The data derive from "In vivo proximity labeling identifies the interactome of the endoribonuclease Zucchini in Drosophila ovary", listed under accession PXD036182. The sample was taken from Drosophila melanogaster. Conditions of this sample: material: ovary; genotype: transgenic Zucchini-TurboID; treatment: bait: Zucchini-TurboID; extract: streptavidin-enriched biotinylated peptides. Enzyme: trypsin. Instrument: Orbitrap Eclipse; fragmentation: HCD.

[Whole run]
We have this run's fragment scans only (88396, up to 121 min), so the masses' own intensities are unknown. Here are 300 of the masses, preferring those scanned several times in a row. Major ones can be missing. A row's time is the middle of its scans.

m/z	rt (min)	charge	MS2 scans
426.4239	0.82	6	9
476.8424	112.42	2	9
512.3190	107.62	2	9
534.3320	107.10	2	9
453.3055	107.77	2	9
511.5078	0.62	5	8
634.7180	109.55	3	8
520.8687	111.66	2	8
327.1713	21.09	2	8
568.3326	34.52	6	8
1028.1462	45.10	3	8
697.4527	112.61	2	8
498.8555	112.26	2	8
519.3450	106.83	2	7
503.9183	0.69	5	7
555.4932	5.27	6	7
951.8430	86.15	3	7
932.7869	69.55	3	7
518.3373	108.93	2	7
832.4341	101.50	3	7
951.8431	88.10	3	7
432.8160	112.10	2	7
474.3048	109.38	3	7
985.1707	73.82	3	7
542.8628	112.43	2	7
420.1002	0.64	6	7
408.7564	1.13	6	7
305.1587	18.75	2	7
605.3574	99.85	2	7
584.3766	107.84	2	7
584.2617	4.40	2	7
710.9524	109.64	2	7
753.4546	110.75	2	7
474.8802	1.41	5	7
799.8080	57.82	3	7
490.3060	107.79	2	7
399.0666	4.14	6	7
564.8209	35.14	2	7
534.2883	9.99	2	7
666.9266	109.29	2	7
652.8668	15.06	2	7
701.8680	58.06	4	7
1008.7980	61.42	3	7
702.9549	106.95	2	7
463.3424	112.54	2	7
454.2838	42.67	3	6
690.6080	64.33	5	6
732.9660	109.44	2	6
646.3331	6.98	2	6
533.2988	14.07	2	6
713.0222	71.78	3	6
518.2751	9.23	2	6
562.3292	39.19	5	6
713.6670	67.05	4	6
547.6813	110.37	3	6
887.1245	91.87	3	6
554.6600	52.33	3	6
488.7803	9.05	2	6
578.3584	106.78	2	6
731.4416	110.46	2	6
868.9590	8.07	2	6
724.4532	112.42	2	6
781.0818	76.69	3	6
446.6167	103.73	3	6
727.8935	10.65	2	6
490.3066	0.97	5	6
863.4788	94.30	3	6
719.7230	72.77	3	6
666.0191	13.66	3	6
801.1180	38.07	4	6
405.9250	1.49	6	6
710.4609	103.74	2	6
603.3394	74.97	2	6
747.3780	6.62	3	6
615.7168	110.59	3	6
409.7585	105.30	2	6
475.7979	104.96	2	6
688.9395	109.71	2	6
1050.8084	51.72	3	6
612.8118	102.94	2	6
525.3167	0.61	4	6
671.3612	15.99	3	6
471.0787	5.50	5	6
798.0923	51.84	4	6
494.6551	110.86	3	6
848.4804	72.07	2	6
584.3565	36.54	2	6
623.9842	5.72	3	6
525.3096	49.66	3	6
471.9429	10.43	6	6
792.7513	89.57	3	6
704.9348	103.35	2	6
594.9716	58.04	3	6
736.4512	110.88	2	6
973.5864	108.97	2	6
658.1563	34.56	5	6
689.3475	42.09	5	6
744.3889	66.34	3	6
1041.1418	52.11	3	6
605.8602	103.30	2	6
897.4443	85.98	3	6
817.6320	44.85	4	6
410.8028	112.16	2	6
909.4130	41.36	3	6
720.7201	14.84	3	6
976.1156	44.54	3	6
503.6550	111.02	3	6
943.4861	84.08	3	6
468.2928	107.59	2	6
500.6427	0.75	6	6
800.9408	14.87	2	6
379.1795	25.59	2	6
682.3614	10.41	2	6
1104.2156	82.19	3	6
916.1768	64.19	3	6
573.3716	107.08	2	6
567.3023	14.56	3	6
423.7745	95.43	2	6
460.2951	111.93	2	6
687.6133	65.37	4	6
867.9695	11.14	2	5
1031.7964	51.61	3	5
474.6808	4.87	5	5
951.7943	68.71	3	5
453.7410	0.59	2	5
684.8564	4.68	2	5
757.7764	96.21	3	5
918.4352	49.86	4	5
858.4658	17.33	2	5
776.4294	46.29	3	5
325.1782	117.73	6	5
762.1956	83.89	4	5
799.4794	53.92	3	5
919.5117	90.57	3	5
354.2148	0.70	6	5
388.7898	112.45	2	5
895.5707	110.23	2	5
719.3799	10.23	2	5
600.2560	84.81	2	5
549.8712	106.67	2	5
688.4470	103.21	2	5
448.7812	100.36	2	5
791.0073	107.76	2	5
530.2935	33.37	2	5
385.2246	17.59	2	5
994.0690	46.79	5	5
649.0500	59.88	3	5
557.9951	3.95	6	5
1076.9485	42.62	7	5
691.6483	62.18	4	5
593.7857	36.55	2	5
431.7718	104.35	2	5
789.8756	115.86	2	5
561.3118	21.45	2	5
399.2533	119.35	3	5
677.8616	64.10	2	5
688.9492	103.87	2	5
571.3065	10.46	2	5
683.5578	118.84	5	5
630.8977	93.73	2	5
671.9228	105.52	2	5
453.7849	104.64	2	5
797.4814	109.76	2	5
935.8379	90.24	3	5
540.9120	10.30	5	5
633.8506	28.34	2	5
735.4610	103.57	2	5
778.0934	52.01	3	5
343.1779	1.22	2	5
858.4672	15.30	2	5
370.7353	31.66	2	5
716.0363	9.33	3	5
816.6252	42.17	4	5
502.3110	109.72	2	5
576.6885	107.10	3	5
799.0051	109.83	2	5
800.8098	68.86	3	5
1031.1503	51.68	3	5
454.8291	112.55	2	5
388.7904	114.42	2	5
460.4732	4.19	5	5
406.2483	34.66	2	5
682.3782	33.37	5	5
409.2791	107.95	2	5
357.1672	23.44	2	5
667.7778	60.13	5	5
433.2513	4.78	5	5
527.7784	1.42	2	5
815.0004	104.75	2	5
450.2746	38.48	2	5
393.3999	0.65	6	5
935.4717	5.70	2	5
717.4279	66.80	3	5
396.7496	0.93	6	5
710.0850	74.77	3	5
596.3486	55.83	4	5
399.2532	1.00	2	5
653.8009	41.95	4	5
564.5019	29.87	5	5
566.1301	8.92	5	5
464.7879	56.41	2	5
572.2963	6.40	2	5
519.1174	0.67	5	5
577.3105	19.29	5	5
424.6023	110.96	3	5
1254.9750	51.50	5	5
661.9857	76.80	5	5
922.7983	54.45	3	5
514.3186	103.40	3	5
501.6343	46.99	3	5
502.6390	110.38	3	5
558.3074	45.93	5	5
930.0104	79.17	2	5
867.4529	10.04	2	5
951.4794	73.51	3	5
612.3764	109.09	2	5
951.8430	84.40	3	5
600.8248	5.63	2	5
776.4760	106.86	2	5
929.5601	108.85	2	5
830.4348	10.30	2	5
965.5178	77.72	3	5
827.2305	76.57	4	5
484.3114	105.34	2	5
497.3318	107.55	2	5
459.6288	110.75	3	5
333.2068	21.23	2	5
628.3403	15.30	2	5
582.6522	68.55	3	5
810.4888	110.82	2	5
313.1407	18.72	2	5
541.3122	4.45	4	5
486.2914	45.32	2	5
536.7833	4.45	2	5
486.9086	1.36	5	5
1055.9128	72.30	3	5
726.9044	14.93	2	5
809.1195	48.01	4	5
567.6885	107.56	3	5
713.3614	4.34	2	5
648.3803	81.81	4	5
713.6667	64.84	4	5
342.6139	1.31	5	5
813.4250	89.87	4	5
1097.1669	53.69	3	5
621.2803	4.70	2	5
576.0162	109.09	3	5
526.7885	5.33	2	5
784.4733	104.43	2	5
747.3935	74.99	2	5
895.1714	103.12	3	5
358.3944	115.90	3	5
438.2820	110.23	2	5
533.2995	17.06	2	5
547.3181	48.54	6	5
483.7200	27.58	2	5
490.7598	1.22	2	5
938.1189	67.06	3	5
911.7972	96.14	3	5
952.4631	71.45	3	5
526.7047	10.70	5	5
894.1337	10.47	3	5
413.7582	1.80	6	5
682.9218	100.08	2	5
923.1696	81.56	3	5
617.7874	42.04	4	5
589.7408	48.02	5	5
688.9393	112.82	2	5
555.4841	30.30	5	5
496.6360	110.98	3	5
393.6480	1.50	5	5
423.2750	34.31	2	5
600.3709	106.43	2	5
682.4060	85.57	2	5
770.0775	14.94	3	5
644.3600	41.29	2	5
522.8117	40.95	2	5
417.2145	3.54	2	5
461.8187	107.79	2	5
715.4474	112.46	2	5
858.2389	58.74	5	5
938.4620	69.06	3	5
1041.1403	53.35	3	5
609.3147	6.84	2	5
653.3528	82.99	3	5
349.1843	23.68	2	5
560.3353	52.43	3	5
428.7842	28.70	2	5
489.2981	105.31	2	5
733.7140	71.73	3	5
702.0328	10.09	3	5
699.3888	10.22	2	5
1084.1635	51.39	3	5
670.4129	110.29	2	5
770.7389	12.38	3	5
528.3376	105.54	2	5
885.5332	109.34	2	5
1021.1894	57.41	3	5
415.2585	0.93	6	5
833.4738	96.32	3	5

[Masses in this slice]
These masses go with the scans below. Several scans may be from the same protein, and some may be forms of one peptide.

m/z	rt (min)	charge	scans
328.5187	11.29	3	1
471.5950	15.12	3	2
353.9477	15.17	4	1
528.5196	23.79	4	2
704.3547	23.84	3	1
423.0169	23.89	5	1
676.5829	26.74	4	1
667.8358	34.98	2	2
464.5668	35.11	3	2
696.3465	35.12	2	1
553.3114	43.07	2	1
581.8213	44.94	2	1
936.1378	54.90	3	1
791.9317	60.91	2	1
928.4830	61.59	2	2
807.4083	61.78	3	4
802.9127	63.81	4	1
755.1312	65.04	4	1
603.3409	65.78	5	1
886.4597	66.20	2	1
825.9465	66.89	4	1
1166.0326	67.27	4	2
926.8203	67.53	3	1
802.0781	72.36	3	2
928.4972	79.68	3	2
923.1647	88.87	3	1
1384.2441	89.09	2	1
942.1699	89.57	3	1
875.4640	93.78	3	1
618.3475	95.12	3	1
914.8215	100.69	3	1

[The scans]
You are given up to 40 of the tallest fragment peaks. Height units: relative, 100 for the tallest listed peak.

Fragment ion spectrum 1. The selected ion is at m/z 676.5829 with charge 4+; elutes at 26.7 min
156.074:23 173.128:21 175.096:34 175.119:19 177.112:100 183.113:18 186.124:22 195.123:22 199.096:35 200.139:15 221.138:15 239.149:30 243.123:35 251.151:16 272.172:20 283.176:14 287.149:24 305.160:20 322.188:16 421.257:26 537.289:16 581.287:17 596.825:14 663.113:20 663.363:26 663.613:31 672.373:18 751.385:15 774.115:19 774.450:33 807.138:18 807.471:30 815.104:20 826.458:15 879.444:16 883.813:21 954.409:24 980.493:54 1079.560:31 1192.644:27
Identified fragments: y_1 = 175.119, b_2 = 251.151, y_2 = 272.172, b_3 = 322.188, b_4 = 421.257, y_4 = 537.289, b_5 = 581.287, y_10++ = 596.825, y_6 = 751.385, y_7 = 879.444, b_9 = 954.409, y_8 = 980.493, y_9 = 1079.560, y_10 = 1192.644
Possible sequences:
#1 HIAVC(cam)SNDGLNC(cam)AVLVTQDVHQPR (confidence 0.99)

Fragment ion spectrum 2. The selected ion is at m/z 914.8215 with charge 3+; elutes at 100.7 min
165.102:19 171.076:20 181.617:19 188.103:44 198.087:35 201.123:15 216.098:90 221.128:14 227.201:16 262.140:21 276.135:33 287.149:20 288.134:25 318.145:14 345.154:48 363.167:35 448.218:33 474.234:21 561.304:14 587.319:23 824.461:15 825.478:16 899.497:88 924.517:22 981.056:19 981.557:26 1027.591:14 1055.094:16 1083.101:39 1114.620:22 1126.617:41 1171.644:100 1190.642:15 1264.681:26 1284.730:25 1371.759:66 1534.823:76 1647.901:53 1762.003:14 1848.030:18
Identified fragments: a_2 = 188.103, b_2-H2O = 198.087, LS internal = 201.123, b_2 = 216.098, y_2 = 262.140, FQ internal = 276.135, b_3-H2O = 345.154, b_3 = 363.167, y_3 = 448.218, y_4 = 561.304, y_14++ = 824.461, y_7 = 899.497, y_16++ = 924.517, y_17++ = 981.056, y_17++ isotope = 981.557, y_8 = 1027.591, y_19++ = 1083.101, y_9 = 1114.620, y_20++ = 1126.617, y_10 = 1171.644, y_21++ = 1190.642, y_11 = 1284.730, y_12 = 1371.759, y_13 = 1534.823, y_14 = 1647.901, y_16 = 1848.030
Possible sequences:
#1 NTFQSGFLSILYSIGSKPLQLWDK (confidence 0.99)

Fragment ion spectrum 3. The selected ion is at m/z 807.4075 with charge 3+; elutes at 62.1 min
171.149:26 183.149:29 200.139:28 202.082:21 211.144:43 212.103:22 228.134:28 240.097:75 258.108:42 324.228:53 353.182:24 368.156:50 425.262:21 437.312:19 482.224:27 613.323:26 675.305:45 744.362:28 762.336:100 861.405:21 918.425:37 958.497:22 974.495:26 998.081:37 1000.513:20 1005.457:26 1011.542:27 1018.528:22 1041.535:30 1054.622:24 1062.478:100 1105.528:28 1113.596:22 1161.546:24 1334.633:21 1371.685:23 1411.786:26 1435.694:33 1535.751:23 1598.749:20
Identified fragments: b_2-H2O = 240.097, b_2 = 258.108, PLL internal = 324.228, b_3-H2O = 368.156, y_3 = 425.262, PLLL internal = 437.312, y_5 = 613.323, y_6 = 744.362, y_8 = 958.497, y_9-CH4SO = 1041.535, y_9 = 1105.528, y_11 = 1334.633, y_12-CH4SO = 1371.685, y_12 = 1435.694, y_13 = 1598.749
Possible sequences:
#1 EQQPLLLYTTQM(ox)TIMGMHLR (confidence 0.85)

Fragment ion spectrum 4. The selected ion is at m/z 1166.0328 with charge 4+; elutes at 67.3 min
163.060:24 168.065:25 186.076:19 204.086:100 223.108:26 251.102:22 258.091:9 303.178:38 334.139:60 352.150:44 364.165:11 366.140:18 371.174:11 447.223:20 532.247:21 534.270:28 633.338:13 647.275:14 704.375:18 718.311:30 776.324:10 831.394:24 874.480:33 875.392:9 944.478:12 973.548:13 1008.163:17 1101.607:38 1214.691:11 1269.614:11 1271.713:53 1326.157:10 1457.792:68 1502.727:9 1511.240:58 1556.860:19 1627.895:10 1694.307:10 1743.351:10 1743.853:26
Identified fragments: none made
Possible sequences: none found

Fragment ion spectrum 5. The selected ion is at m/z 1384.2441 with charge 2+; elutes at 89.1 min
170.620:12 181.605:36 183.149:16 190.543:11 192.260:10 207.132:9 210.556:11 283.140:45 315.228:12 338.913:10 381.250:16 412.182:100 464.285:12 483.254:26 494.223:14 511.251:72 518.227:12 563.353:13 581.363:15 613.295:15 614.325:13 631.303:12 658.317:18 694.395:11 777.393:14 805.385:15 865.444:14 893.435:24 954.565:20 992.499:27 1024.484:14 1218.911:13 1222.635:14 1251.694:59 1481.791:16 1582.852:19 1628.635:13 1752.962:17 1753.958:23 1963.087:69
Identified fragments: PGQ internal = 283.140, PIGL internal = 381.250, PGQE internal = 412.182, PGQEV internal = 511.251, PAEGY internal = 518.227, PIGLTV internal = 581.363, PAEGYL internal = 631.303, a_7 = 777.393, b_7 = 805.385, y_8 = 954.565, y_11 = 1251.694, y_13 = 1481.791, y_14 = 1582.852, y_16 = 1752.962, y_16 isotope = 1753.958, y_18 = 1963.087
Possible sequences:
#1 FFPGQEVPIGLTVMPAEGYLYVVLK (confidence 0.90)

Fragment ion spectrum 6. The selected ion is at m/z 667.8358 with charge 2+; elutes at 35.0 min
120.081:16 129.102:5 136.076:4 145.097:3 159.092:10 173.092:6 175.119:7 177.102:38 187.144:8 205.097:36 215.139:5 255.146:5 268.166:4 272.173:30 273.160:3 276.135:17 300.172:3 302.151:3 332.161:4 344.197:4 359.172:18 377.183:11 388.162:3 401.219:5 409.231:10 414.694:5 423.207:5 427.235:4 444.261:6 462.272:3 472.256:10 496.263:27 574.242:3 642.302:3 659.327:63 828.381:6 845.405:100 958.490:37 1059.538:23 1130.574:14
Identified fragments: Imm-F = 120.081, Imm-Y = 136.076, AT-CO internal = 145.097, Imm-W = 159.092, AT internal = 173.092, y_1 = 175.119, a_2 = 177.102, TL-CO internal = 187.144, b_2 = 205.097, TL internal = 215.139, y_2-NH3 = 255.146, y_2 = 272.173, b_3 = 276.135, LW internal = 300.172, b_4-H2O = 359.172, b_4 = 377.183, YSH internal = 388.162, TLW internal = 401.219, y_3 = 409.231, y_6-NH3++ = 414.694, y_6++ = 423.207, b_5-H2O = 472.256, y_4 = 496.263, WYSH internal = 574.242, y_5-NH3 = 642.302, y_5 = 659.327, y_6-NH3 = 828.381, y_6 = 845.405, y_7 = 958.490, y_8 = 1059.538, y_9 = 1130.574
Possible sequences:
#1 GFATLWYSHPR (confidence 0.99)

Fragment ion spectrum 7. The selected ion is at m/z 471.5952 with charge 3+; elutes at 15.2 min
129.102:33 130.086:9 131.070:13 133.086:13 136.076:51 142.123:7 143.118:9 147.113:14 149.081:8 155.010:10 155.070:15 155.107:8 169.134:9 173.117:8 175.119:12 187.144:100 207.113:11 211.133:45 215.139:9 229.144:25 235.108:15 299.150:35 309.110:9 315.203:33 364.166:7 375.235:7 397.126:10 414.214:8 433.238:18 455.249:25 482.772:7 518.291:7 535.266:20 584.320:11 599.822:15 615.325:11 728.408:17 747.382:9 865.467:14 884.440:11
Identified fragments: y_1-H2O = 129.102, y_1-NH3 = 130.086, Imm-Y = 136.076, y_1 = 147.113, a_2 = 187.144, YA-CO internal = 207.113, b_2 = 215.139, YA internal = 235.108, y_3 = 315.203, HIY internal = 414.214, y_7++ = 433.238, y_8++ = 482.772, y_9++ = 518.291, y_10++ = 599.822, y_5 = 615.325, y_6 = 728.408, y_7 = 865.467
Possible sequences:
#1 TIYAVHIYHPAK (confidence 0.99)

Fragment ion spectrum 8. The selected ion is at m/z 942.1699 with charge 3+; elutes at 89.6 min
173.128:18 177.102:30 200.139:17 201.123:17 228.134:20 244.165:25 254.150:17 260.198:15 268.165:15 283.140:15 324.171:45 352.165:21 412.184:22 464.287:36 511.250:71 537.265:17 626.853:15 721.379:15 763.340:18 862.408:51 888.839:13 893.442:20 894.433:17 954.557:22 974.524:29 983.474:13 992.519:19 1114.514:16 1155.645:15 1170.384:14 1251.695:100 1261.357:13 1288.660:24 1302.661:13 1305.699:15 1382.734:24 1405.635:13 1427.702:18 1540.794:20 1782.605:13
Identified fragments: a_1 = 177.102, y_2 = 260.198, PIG internal = 268.165, PGQ internal = 283.140, a_2 = 324.171, b_2 = 352.165, PGQE internal = 412.184, PGQEV internal = 511.250, b_6 = 763.340, b_7 = 862.408, y_8 = 954.557, y_11 = 1251.695, y_12 = 1382.734
Possible sequences:
#1 (cam)-FFPGQEVPIGLTVMPAEGYLYVVLK (confidence 0.40)

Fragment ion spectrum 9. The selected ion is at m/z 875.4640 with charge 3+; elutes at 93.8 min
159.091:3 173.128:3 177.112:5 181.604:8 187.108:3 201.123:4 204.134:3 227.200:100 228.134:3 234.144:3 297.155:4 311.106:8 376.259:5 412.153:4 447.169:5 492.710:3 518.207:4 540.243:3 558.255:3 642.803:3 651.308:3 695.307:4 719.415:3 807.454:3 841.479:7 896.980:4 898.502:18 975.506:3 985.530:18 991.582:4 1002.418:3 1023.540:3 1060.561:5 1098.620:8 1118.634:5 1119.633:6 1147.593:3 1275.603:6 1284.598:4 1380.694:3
Identified fragments: none made
Possible sequences: no reliable match

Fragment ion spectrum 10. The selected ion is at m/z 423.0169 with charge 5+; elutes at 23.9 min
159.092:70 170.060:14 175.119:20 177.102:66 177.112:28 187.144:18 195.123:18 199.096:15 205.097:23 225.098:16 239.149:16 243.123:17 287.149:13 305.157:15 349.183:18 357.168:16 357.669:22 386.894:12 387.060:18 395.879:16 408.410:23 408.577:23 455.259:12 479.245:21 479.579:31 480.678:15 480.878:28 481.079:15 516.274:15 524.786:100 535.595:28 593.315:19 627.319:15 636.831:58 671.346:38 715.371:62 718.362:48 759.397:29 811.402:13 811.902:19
Compared with scan 6, this peptide measures about 776.39 Da heavier. The peaks in common include that scan's b_2 and y_1. Shifted by that mass, divided by the ion's charge: that scan's y_6++ to 811.402 (y_13++ here).
Identified fragments: Imm-W = 159.092, y_1 = 175.119, a_2 = 177.102, b_2 = 205.097, SH internal = 225.098, y_10+++ = 395.879, y_12+++ = 479.245, y_12+++ isotope = 479.579, y_9-NH3++ = 516.274, y_9++ = 524.786, y_10++ = 593.315, y_11++ = 636.831, y_12++ = 718.362, y_13++ = 811.402, y_13++ isotope = 811.902
Possible sequences:
#1 GFATLWYSHPRKYGQGSR (confidence 0.90)

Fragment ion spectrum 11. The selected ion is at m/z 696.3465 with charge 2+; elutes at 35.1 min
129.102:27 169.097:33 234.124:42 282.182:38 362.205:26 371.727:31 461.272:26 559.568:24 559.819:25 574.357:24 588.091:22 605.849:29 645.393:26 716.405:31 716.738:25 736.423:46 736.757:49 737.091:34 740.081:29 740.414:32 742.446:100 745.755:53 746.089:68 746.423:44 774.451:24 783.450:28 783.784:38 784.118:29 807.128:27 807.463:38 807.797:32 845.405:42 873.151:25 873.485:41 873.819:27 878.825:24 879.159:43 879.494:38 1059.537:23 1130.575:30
Identified fragments: none made
Possible sequences: unknown

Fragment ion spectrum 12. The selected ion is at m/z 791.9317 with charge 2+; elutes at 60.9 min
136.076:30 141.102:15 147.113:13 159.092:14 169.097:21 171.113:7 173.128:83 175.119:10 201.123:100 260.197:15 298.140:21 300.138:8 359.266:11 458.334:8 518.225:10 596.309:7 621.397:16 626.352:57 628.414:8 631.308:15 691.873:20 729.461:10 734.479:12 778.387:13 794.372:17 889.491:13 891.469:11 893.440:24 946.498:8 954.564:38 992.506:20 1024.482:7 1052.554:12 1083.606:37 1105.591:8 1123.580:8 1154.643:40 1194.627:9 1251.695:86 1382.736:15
Identified fragments: Imm-Y = 136.076, PA-CO internal = 141.102, y_1 = 147.113, PA internal = 169.097, a_2 = 173.128, b_2 = 201.123, y_2 = 260.197, PAE internal = 298.140, MPA internal = 300.138, y_3 = 359.266, y_4 = 458.334, PAEGY internal = 518.225, y_5 = 621.397, y_11++ = 626.352, PAEGYL internal = 631.308, y_12++ = 691.873, y_6 = 734.479, y_8 = 954.564, y_9 = 1083.606, y_10 = 1154.643, y_11 = 1251.695, y_12 = 1382.736
Possible sequences:
#1 TVMPAEGYLYVVLK (confidence 0.99)

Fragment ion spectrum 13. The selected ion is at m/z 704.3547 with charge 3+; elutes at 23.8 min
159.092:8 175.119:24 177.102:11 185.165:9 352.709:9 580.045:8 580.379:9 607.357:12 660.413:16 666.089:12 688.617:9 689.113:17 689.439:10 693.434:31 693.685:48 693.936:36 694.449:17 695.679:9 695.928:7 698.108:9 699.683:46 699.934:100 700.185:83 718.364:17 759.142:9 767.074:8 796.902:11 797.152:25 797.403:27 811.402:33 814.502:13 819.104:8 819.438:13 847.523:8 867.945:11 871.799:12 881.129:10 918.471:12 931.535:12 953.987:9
The same neutral mass as scan 10, in a different charge state and at about the same time. Shared peaks include scan 10's y_1, y_12++ and y_13++.
Identified fragments: Imm-W = 159.092, y_1 = 175.119, a_2 = 177.102, y_12++ = 718.364, y_13++ = 811.402, y_14++ = 867.945, y_15++ = 918.471, y_16++ = 953.987
Possible sequences:
#1 GFATLWYSHPRKYGQGSR (confidence 0.90)

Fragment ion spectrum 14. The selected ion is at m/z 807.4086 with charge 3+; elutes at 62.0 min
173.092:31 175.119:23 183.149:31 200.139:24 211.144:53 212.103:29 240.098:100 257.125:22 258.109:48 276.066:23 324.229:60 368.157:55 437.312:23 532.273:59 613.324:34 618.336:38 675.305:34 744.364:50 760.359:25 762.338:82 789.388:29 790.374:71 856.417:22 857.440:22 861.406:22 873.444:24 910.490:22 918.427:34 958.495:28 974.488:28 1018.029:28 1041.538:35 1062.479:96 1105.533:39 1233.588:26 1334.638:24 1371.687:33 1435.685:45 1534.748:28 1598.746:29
The same precursor as scan 3 and at about the same time. A modification may sit on another residue here, which would move the fragments between the two sites. Recurring here: that scan's b_2, y_5, y_9, y_11, y_12 and y_13.
Identified fragments: y_1 = 175.119, b_2-H2O = 240.098, b_2 = 258.109, PLL internal = 324.229, b_3-H2O = 368.157, PLLL internal = 437.312, y_5 = 613.324, y_6 = 760.359, y_14++ = 856.417, y_7 = 873.444, y_8-CH4SO = 910.490, y_8 = 974.488, y_17++ = 1018.029, y_9-CH4SO = 1041.538, y_9 = 1105.533, y_10 = 1233.588, y_11 = 1334.638, y_12-CH4SO = 1371.687, y_12 = 1435.685, y_13-CH4SO = 1534.748, y_13 = 1598.746
Possible sequences:
#1 EQQPLLLYTTQMTIM(ox)GMHLR (confidence 0.70)
#2 EQQPLLLYTTQM(ox)TIMGMHLR (confidence 0.25)
These differ only in where the modification sits.

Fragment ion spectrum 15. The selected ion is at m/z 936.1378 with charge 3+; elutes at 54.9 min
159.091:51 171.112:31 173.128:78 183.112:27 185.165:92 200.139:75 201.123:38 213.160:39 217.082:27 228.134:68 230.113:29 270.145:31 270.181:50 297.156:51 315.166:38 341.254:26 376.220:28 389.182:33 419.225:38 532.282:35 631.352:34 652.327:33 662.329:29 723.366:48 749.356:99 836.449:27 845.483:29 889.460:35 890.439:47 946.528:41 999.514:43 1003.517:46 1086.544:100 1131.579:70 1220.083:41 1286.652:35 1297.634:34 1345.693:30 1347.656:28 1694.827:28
Identified fragments: GAT internal = 230.113, y_4 = 376.220, y_6 = 652.327, y_7 = 723.366, y_8 = 836.449, b_8 = 890.439, y_9 = 999.514, b_9 = 1003.517, y_10 = 1086.544, b_11 = 1131.579, y_12 = 1286.652, b_13 = 1347.656
Possible sequences:
#1 AGDLYRVDIGATDTASISYLAFEAASK selected as M+1 (confidence 0.90)

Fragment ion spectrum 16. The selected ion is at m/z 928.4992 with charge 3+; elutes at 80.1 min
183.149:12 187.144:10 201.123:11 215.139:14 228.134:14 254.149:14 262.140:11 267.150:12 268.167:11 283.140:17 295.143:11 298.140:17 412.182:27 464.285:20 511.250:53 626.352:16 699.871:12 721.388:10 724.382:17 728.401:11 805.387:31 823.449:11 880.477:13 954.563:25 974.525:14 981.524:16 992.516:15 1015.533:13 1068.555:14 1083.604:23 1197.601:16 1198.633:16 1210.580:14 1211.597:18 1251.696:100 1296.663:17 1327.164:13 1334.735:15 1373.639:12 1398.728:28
Relative to scan 5, the neutral mass is about 16.00 Da heavier. Recurring here: scan 5's b_7, y_8 and y_11.
Identified fragments: a_2 = 267.150, PIG internal = 268.167, PGQ internal = 283.140, b_2 = 295.143, PAE internal = 298.140, PGQE internal = 412.182, PGQEV internal = 511.250, y_11++ = 626.352, y_12++ = 699.871, b_7 = 805.387, y_8 = 954.563, b_9 = 1015.533, y_9 = 1083.604, y_11 = 1251.696, y_12-CH4SO = 1334.735, y_12 = 1398.728
Possible sequences:
#1 FFPGQEVPIGLTVM(ox)PAEGYLYVVLK (confidence 0.90)

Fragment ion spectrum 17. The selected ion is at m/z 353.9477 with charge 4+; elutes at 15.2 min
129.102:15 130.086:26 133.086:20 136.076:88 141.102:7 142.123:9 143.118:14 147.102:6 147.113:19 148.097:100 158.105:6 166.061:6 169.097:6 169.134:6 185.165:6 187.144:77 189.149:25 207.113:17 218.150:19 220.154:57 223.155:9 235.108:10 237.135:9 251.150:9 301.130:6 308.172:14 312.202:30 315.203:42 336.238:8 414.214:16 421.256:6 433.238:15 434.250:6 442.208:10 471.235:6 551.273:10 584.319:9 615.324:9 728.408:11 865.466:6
Same neutral mass as scan 7, in a different charge state and at about the same time. Recurring here: that scan's y_1, y_3, y_5, y_6, y_7 and y_7++.
Identified fragments: y_1-H2O = 129.102, y_1-NH3 = 130.086, Imm-Y = 136.076, PA-CO internal = 141.102, y_1 = 147.113, y_3++ = 158.105, PA internal = 169.097, a_2 = 187.144, YA-CO internal = 207.113, y_2 = 218.150, HI-CO internal = 223.155, YA internal = 235.108, VH internal = 237.135, HI internal = 251.150, YH internal = 301.130, AVH internal = 308.172, y_3 = 315.203, HIY internal = 414.214, AVHI internal = 421.256, y_7++ = 433.238, y_4-H2O = 434.250, YAVH internal = 471.235, HIYH internal = 551.273, y_5 = 615.324, y_6 = 728.408, y_7 = 865.466
Possible sequences:
#1 TIYAVHIYHPAK (confidence 0.99)

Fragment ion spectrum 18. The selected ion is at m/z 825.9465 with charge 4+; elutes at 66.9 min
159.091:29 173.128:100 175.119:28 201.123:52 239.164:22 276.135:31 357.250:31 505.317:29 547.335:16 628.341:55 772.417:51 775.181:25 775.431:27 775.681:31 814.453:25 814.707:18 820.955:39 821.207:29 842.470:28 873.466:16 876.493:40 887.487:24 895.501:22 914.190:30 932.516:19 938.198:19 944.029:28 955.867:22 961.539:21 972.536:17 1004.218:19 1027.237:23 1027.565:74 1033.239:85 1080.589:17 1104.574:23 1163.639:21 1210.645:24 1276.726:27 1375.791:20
Identified fragments: Imm-W = 159.091, y_3 = 357.250, b_5-H2O = 505.317, y_14-H2O++ = 814.453, y_15++ = 887.487, y_16++ = 944.029, b_10-NH3 = 961.539, y_18++ = 1080.589, b_12-H2O = 1210.645
Possible sequences:
#1 LPGVRVNANGYSWLQQC(cam)LIGREATFLPLK (confidence 0.60)

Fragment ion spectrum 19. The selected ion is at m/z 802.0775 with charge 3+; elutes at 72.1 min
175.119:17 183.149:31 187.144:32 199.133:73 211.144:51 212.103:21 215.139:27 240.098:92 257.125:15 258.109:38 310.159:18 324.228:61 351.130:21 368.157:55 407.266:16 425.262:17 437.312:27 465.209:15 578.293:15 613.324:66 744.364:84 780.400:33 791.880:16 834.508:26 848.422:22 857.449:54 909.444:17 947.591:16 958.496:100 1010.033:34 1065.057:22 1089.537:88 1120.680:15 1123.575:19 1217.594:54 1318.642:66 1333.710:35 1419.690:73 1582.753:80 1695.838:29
Relative to scan 3, this peptide measures about 15.99 Da lighter. Recurring here: scan 3's b_2, y_3, y_5, y_6 and y_8. Shifted by that mass: scan 3's y_9 to 1089.537, y_11 to 1318.642, y_12 to 1419.690, y_13 to 1582.753.
Identified fragments: y_1 = 175.119, PL-CO internal = 183.149, TI-CO internal = 187.144, PL internal = 211.144, TI internal = 215.139, b_2-H2O = 240.098, QQ internal = 257.125, b_2 = 258.109, PLL internal = 324.228, b_3-H2O = 368.157, y_3 = 425.262, PLLL internal = 437.312, b_4-H2O = 465.209, b_5-H2O = 578.293, y_5 = 613.324, y_6 = 744.364, y_13++ = 791.880, y_14++ = 848.422, y_7 = 857.449, y_8 = 958.496, y_17++ = 1010.033, y_18-H2O++ = 1065.057, y_9 = 1089.537, y_10 = 1217.594, y_11 = 1318.642, y_12 = 1419.690, y_13 = 1582.753, y_14 = 1695.838
Possible sequences:
#1 EQQPLLLYTTQMTIMGMHLR (confidence 0.99)

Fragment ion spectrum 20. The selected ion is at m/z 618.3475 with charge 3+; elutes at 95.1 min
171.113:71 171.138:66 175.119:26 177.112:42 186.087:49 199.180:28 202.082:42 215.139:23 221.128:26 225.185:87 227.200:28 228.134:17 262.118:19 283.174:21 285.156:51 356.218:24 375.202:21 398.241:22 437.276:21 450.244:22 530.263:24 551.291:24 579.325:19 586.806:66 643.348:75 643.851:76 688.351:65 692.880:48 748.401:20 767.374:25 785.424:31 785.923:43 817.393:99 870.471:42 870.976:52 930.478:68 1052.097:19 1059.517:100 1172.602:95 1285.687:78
Identified fragments: b_2 = 171.113, y_1 = 175.119, GQ internal = 186.087, QV internal = 228.134, GQV internal = 285.156, LLE internal = 356.218, LGQV internal = 398.241, y_4 = 450.244, y_9++ = 530.263, y_5 = 551.291, y_10++ = 586.806, y_11++ = 643.348, y_11++ isotope = 643.851, y_6 = 688.351, y_12++ = 692.880, y_13-NH3++ = 748.401, y_14++ = 785.424, y_14++ isotope = 785.923, y_7 = 817.393, y_16++ = 870.471, y_16++ isotope = 870.976, y_8 = 930.478, y_9 = 1059.517, y_10 = 1172.602, y_11 = 1285.687
Possible sequences:
#1 IGLGQVLLEIEHTAFGR (confidence 0.99)

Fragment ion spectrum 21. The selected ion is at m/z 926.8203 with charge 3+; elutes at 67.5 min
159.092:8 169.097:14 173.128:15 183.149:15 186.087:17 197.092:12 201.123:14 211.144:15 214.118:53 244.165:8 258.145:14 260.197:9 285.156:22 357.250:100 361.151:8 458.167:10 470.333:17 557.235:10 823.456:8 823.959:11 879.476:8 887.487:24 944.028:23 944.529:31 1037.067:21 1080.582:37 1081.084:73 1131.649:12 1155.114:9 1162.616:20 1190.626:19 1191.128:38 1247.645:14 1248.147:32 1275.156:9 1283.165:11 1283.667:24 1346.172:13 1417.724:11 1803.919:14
Identified fragments: Imm-W = 159.092, LP-CO internal = 183.149, NA internal = 186.087, b_2-NH3 = 197.092, LP internal = 211.144, b_2 = 214.118, y_2 = 260.197, b_3 = 285.156, y_3 = 357.250, y_4 = 470.333, y_14++ = 823.456, y_14++ isotope = 823.959, y_15++ = 887.487, y_16++ = 944.028, y_16++ isotope = 944.529, y_17++ = 1037.067, y_18++ = 1080.582, y_18++ isotope = 1081.084, y_10 = 1131.649, y_20++ = 1190.626, y_20++ isotope = 1191.128, y_21++ = 1247.645, y_21++ isotope = 1248.147, y_22++ = 1283.165, y_22++ isotope = 1283.667
Possible sequences:
#1 VNANGYSWLQQC(cam)LIGREATFLPLK (confidence 0.99)

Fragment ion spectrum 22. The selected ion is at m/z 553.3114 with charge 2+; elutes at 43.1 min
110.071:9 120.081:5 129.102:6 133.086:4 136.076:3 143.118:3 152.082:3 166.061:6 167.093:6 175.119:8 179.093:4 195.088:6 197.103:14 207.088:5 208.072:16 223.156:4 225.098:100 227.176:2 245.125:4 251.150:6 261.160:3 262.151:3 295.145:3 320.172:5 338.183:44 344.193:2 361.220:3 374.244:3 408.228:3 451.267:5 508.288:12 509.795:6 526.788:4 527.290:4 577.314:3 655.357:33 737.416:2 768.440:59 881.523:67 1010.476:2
Identified fragments: Imm-H = 110.071, Imm-F = 120.081, y_1 = 175.119, a_2 = 197.103, b_2-H2O = 207.088, HL-CO internal = 223.156, b_2 = 225.098, LL internal = 227.176, y_2-NH3 = 245.125, HL internal = 251.150, LF internal = 261.160, y_2 = 262.151, FF internal = 295.145, b_3-H2O = 320.172, b_3 = 338.183, y_3-NH3 = 344.193, y_3 = 361.220, LLF internal = 374.244, LFF internal = 408.228, b_4 = 451.267, y_4 = 508.288, y_8++ = 509.795, y_5 = 655.357, y_6 = 768.440, y_7 = 881.523
Possible sequences:
#1 SHLLFFVSR (confidence 0.99)

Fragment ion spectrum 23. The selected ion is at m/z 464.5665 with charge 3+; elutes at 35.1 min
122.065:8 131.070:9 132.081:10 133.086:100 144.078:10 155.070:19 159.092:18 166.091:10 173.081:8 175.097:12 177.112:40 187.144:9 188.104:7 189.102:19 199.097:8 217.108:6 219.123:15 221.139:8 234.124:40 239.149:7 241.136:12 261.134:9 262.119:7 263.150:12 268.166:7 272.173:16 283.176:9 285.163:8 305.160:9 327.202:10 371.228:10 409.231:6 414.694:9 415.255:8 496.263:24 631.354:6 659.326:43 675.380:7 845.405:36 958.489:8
Against scan 6, this peptide measures about 57.02 Da heavier. Recurring here: that scan's y_2, y_3, y_4, y_5, y_6 and y_7. Shifted by that mass: that scan's b_2 to 262.119.
Identified fragments: Imm-W = 159.092, a_2 = 234.124, b_2 = 262.119, y_2 = 272.173, a_3 = 305.160, y_3 = 409.231, y_6-NH3++ = 414.694, y_4 = 496.263, y_5 = 659.326, y_6 = 845.405, y_7 = 958.489
Possible sequences:
#1 (cam)-GFATLWYSHPR (confidence 0.65)

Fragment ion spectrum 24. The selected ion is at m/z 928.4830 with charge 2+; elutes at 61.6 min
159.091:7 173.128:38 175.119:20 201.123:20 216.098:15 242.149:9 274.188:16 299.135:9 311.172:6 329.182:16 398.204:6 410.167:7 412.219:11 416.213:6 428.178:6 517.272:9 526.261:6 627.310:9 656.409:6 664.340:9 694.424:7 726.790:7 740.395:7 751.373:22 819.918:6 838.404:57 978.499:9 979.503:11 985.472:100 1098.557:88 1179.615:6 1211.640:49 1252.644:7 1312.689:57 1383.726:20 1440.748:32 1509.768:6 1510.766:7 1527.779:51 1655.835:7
Identified fragments: a_2 = 173.128, y_1 = 175.119, b_2 = 201.123, QS internal = 216.098, LQ internal = 242.149, y_2 = 274.188, b_3-H2O = 311.172, b_3 = 329.182, b_4-H2O = 398.204, b_4 = 416.213, y_4 = 517.272, b_6-H2O = 526.261, b_7-H2O = 627.310, y_5 = 664.340, b_8-H2O = 740.395, y_6 = 751.373, y_7 = 838.404, y_8 = 985.472, y_9 = 1098.557, y_10 = 1211.640, y_11 = 1312.689, y_12 = 1383.726, y_13 = 1440.748, y_14-H2O = 1509.768, y_14-H2O isotope = 1510.766, y_14 = 1527.779, y_15 = 1655.835
Possible sequences:
#1 SLQSGATLLFSSFNEVR (confidence 0.99)

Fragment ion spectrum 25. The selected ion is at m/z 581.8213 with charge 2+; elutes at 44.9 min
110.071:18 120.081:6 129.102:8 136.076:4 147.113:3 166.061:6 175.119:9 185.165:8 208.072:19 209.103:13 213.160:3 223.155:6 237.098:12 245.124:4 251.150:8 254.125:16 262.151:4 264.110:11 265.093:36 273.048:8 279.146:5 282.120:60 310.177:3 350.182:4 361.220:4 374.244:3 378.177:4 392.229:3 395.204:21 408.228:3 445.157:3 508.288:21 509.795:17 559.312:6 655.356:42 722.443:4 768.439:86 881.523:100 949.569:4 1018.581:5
Relative to scan 22, the neutral mass is about 57.02 Da heavier. The peaks in common include scan 22's y_1, y_2, y_3, y_6, y_7 and y_8++. Moved by the same mass: that scan's b_2 to 282.120, b_3 to 395.204, b_4 to 508.288.
Identified fragments: Imm-H = 110.071, Imm-F = 120.081, y_1 = 175.119, HL-CO internal = 223.155, y_2-NH3 = 245.124, HL internal = 251.150, a_2 = 254.125, y_2 = 262.151, b_2-H2O = 264.110, b_2 = 282.120, y_3 = 361.220, LLF internal = 374.244, b_3 = 395.204, LFF internal = 408.228, b_4 = 508.288, y_8++ = 509.795, b_5 = 655.356, y_6 = 768.439, y_7 = 881.523, y_8 = 1018.581
Possible sequences:
#1 (cam)-SHLLFFVSR (confidence 0.85)

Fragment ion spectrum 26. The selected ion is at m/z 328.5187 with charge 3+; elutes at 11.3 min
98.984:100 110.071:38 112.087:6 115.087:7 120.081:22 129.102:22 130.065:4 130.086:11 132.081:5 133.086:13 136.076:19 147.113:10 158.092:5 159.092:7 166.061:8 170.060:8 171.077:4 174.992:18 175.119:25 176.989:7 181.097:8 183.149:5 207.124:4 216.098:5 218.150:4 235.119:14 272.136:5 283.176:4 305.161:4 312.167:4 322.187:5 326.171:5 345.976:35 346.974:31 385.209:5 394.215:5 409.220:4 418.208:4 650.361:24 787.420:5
Identified fragments: Imm-H = 110.071, Imm-R-NH3 = 112.087, Imm-F = 120.081, y_1-NH3 = 158.092, y_1 = 175.119, y_2-NH3 = 305.161, y_2 = 322.187, y_6-H2O++ = 385.209, y_6++ = 394.215, y_5 = 650.361, y_6 = 787.420
Possible sequences:
#1 VPHSQIFR (confidence 0.99)

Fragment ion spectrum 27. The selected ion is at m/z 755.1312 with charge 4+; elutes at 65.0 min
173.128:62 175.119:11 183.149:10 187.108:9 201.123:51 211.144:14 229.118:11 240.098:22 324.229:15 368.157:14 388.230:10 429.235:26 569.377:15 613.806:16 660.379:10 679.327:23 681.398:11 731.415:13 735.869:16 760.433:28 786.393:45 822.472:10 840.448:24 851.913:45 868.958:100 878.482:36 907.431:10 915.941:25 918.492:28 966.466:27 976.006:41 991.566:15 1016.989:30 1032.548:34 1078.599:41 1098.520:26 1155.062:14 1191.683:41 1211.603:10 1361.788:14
Against scan 19, the neutral mass is about 613.29 Da heavier. The peaks in common include that scan's y_1. Shifted by that mass, divided by the ion's charge: that scan's y_13++ to 1098.520 (y_18++ here), y_14++ to 1155.062 (y_19++ here).
Identified fragments: y_1 = 175.119, b_2-H2O = 240.098, PLL internal = 324.229, b_3-H2O = 368.157, y_3 = 388.230, y_10++ = 613.806, y_11++ = 679.327, y_12++ = 735.869, y_13++ = 786.393, b_7 = 822.472, y_14++ = 851.913, y_15-NH3++ = 907.431, y_15++ = 915.941, y_16++ = 966.466, y_17++ = 1016.989, y_18++ = 1098.520, y_19++ = 1155.062, y_20++ = 1211.603
Possible sequences:
#1 EQQPLLLYTTQMTIMGMHLREDNVR (confidence 0.99)
Probable co-eluting peptide: TVLDVGC(cam)GTGILSIFASKAGAAR/3 at m/z 755.41, with b_2 = 201.123, b_4 = 429.235, y_7 = 660.379, y_8 = 731.415, y_9 = 878.482, y_10 = 991.566, y_11 = 1078.599, y_12 = 1191.683, y_14 = 1361.788

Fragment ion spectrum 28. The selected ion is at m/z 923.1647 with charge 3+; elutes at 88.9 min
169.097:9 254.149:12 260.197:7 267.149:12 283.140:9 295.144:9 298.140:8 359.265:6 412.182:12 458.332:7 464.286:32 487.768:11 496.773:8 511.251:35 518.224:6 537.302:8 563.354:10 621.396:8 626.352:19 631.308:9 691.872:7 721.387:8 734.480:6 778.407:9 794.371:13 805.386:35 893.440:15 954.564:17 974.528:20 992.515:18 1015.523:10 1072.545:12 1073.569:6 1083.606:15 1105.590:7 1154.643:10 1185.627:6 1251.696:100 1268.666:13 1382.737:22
The same neutral mass as scan 5, at another charge and at about the same time. Shared peaks include that scan's b_7, y_8 and y_11.
Identified fragments: PA internal = 169.097, y_2 = 260.197, a_2 = 267.149, PGQ internal = 283.140, b_2 = 295.144, PAE internal = 298.140, y_3 = 359.265, PGQE internal = 412.182, y_4 = 458.332, PGQEV internal = 511.251, PAEGY internal = 518.224, y_5 = 621.396, y_11++ = 626.352, PAEGYL internal = 631.308, y_12++ = 691.872, y_6 = 734.480, b_7 = 805.386, y_8 = 954.564, b_9 = 1015.523, b_10 = 1072.545, y_9 = 1083.606, y_10 = 1154.643, b_11 = 1185.627, y_11 = 1251.696, b_12-H2O = 1268.666, y_12 = 1382.737
Possible sequences:
#1 FFPGQEVPIGLTVMPAEGYLYVVLK (confidence 0.99)

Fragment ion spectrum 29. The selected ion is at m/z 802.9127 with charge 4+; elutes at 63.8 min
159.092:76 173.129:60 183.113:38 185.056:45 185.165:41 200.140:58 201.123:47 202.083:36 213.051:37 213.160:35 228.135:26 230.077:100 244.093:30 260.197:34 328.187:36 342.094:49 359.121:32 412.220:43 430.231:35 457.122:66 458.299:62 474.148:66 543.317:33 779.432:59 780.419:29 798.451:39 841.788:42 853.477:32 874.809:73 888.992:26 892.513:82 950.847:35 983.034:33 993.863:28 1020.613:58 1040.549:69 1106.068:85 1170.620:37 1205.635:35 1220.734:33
Identified fragments: SI-CO internal = 173.129, SI-H2O internal = 183.113, IV-CO internal = 185.165, AK internal = 200.140, SI internal = 201.123, a_2 = 202.083, b_2-NH3 = 213.051, IV internal = 213.160, b_2 = 230.077, NE internal = 244.093, y_2 = 260.197, DIV internal = 328.187, b_3-NH3 = 342.094, b_3 = 359.121, b_4-NH3 = 457.122, y_4 = 458.299, b_4 = 474.148, y_7 = 779.432, y_21+++ = 780.419, y_23+++ = 841.788, y_15++ = 853.477, y_24+++ = 874.809, y_16++ = 888.992, y_8 = 892.513, y_26+++ = 950.847, y_18++ = 983.034, y_27+++ = 993.863, y_9 = 1020.613, y_19++ = 1040.549, y_20++ = 1106.068, y_22++ = 1205.635, y_11 = 1220.734
Possible sequences:
#1 DNEDIVIAKMDSTANELESIKISSFPTIK (confidence 0.99)

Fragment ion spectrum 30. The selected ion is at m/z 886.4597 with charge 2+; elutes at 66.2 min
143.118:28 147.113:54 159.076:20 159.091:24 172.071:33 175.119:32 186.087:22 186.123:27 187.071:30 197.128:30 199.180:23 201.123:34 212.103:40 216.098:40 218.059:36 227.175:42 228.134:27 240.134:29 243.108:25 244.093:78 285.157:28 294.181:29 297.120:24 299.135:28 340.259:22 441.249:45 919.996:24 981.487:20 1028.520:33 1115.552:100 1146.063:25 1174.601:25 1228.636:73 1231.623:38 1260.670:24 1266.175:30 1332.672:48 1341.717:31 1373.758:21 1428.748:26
Identified fragments: y_1 = 147.113, b_2 = 172.071, b_3 = 243.108, y_2 = 294.181, y_3 = 441.249, y_8 = 1028.520, y_9 = 1115.552, y_10 = 1228.636, y_11 = 1341.717, y_12 = 1428.748
Possible sequences:
#1 GNATSLLSSQMQIFFK (confidence 0.99)

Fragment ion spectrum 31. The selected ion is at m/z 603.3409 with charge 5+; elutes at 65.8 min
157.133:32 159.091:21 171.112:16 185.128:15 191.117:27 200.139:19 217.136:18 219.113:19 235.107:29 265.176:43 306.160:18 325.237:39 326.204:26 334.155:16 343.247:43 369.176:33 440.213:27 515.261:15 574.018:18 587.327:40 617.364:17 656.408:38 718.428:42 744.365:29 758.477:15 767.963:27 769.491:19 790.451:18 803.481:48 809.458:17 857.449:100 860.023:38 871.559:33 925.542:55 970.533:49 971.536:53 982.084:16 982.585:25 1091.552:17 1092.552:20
Identified fragments: b_4-H2O = 369.176, b_5-H2O = 440.213, y_16+++ = 617.364, y_6 = 718.428, y_13++ = 767.963, y_14++ = 803.481, y_15++ = 860.023, y_16++ = 925.542, y_17++ = 982.084, y_17++ isotope = 982.585
Possible sequences:
#1 GSELAIYGTSAIMLAVAYAKRKPAYLVR (confidence 0.60)

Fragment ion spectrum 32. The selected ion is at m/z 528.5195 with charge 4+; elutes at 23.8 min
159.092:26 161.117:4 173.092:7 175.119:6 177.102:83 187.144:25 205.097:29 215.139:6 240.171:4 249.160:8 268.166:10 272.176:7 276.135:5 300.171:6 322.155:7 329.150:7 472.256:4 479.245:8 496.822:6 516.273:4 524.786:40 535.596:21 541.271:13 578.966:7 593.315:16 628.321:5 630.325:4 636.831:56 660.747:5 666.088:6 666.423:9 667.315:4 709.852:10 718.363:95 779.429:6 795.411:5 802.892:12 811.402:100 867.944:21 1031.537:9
Same neutral mass as scan 10, at another charge and at about the same time. The peaks in common include that scan's b_2, y_1, y_9++, y_10++, y_11++, y_12++, y_12+++ and y_13++.
Identified fragments: Imm-W = 159.092, AT internal = 173.092, y_1 = 175.119, a_2 = 177.102, TL-CO internal = 187.144, b_2 = 205.097, TL internal = 215.139, LW-CO internal = 272.176, b_3 = 276.135, LW internal = 300.171, b_5-H2O = 472.256, y_12+++ = 479.245, y_9-NH3++ = 516.273, y_9++ = 524.786, y_13+++ = 541.271, y_14+++ = 578.966, y_10++ = 593.315, y_11-NH3++ = 628.321, y_11++ = 636.831, y_6 = 667.315, y_12-NH3++ = 709.852, y_12++ = 718.363, y_7 = 795.411, y_13-NH3++ = 802.892, y_13++ = 811.402, y_14++ = 867.944, y_9-NH3 = 1031.537
Possible sequences:
#1 GFATLWYSHPRKYGQGSR (confidence 0.99)

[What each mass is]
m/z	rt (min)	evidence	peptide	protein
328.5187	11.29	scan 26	VPHSQIFR	yl
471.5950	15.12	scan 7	TIYAVHIYHPAK	yl
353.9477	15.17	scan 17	TIYAVHIYHPAK	yl
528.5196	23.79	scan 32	GFATLWYSHPRKYGQGSR	RpS29
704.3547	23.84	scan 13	GFATLWYSHPRKYGQGSR	RpS29
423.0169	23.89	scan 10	GFATLWYSHPRKYGQGSR	RpS29
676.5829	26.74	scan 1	HIAVC(cam)SNDGLNC(cam)AVLVTQDVHQPR	yl
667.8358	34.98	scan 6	GFATLWYSHPR	RpS29
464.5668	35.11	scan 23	(cam)-GFATLWYSHPR (uncertain)	RpS29, if the peptide is right
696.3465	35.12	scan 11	not assigned	-
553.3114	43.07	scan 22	SHLLFFVSR	Pdi
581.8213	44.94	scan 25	(cam)-SHLLFFVSR	Pdi
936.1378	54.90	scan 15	AGDLYRVDIGATDTASISYLAFEAASK selected as M+1	-
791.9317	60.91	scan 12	TVMPAEGYLYVVLK	yl
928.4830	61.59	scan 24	SLQSGATLLFSSFNEVR	yl
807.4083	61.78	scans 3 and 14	EQQPLLLYTTQM(ox)TIMGMHLR	yl
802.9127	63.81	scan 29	DNEDIVIAKMDSTANELESIKISSFPTIK	Pdi
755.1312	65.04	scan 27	EQQPLLLYTTQMTIMGMHLREDNVR	yl
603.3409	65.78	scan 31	GSELAIYGTSAIMLAVAYAKRKPAYLVR (uncertain)	GH17623p (Q7K332), if the peptide is right
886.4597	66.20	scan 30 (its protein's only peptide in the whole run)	GNATSLLSSQMQIFFK	Trm7-32 (rests on one peptide)
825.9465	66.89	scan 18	LPGVRVNANGYSWLQQC(cam)LIGREATFLPLK (uncertain)	GH17623p (Q7K332), if the peptide is right
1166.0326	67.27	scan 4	not assigned	-
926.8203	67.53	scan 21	VNANGYSWLQQC(cam)LIGREATFLPLK	GH17623p (Q7K332)
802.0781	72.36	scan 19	EQQPLLLYTTQMTIMGMHLR	yl
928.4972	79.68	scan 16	FFPGQEVPIGLTVM(ox)PAEGYLYVVLK	yl
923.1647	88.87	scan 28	FFPGQEVPIGLTVMPAEGYLYVVLK	yl
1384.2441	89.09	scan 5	FFPGQEVPIGLTVMPAEGYLYVVLK	yl
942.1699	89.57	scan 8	(cam)-FFPGQEVPIGLTVMPAEGYLYVVLK (only a guess)	yl, if the peptide is right
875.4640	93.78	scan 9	not assigned	-
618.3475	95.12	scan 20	IGLGQVLLEIEHTAFGR	yl
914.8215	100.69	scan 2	NTFQSGFLSILYSIGSKPLQLWDK	Bug22

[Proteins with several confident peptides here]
- Scans 1, 3, 5, 7, 12, 14, 16, 17, 19, 20, 24, 26, 27 and 28: 9 peptides of Vitellogenin receptor Yl (yl, P98163). These scans cover residues 396-420, 497-520, 645-656, 711-727, 820-844, 903-910 and 1458-1474 of its 1984 residues. Scan 8 may belong here too.
- Scans 6, 10, 13 and 32: 2 peptides of Small ribosomal subunit protein uS14 (RpS29, Q9VH69). These scans cover residues 2-19 of its 56 residues. Scan 23 may belong here too.
- Scans 22, 25 and 29: 2 peptides of Protein disulfide-isomerase (Pdi, P54399). These scans cover residues 255-263 and 416-444 of its 496 residues.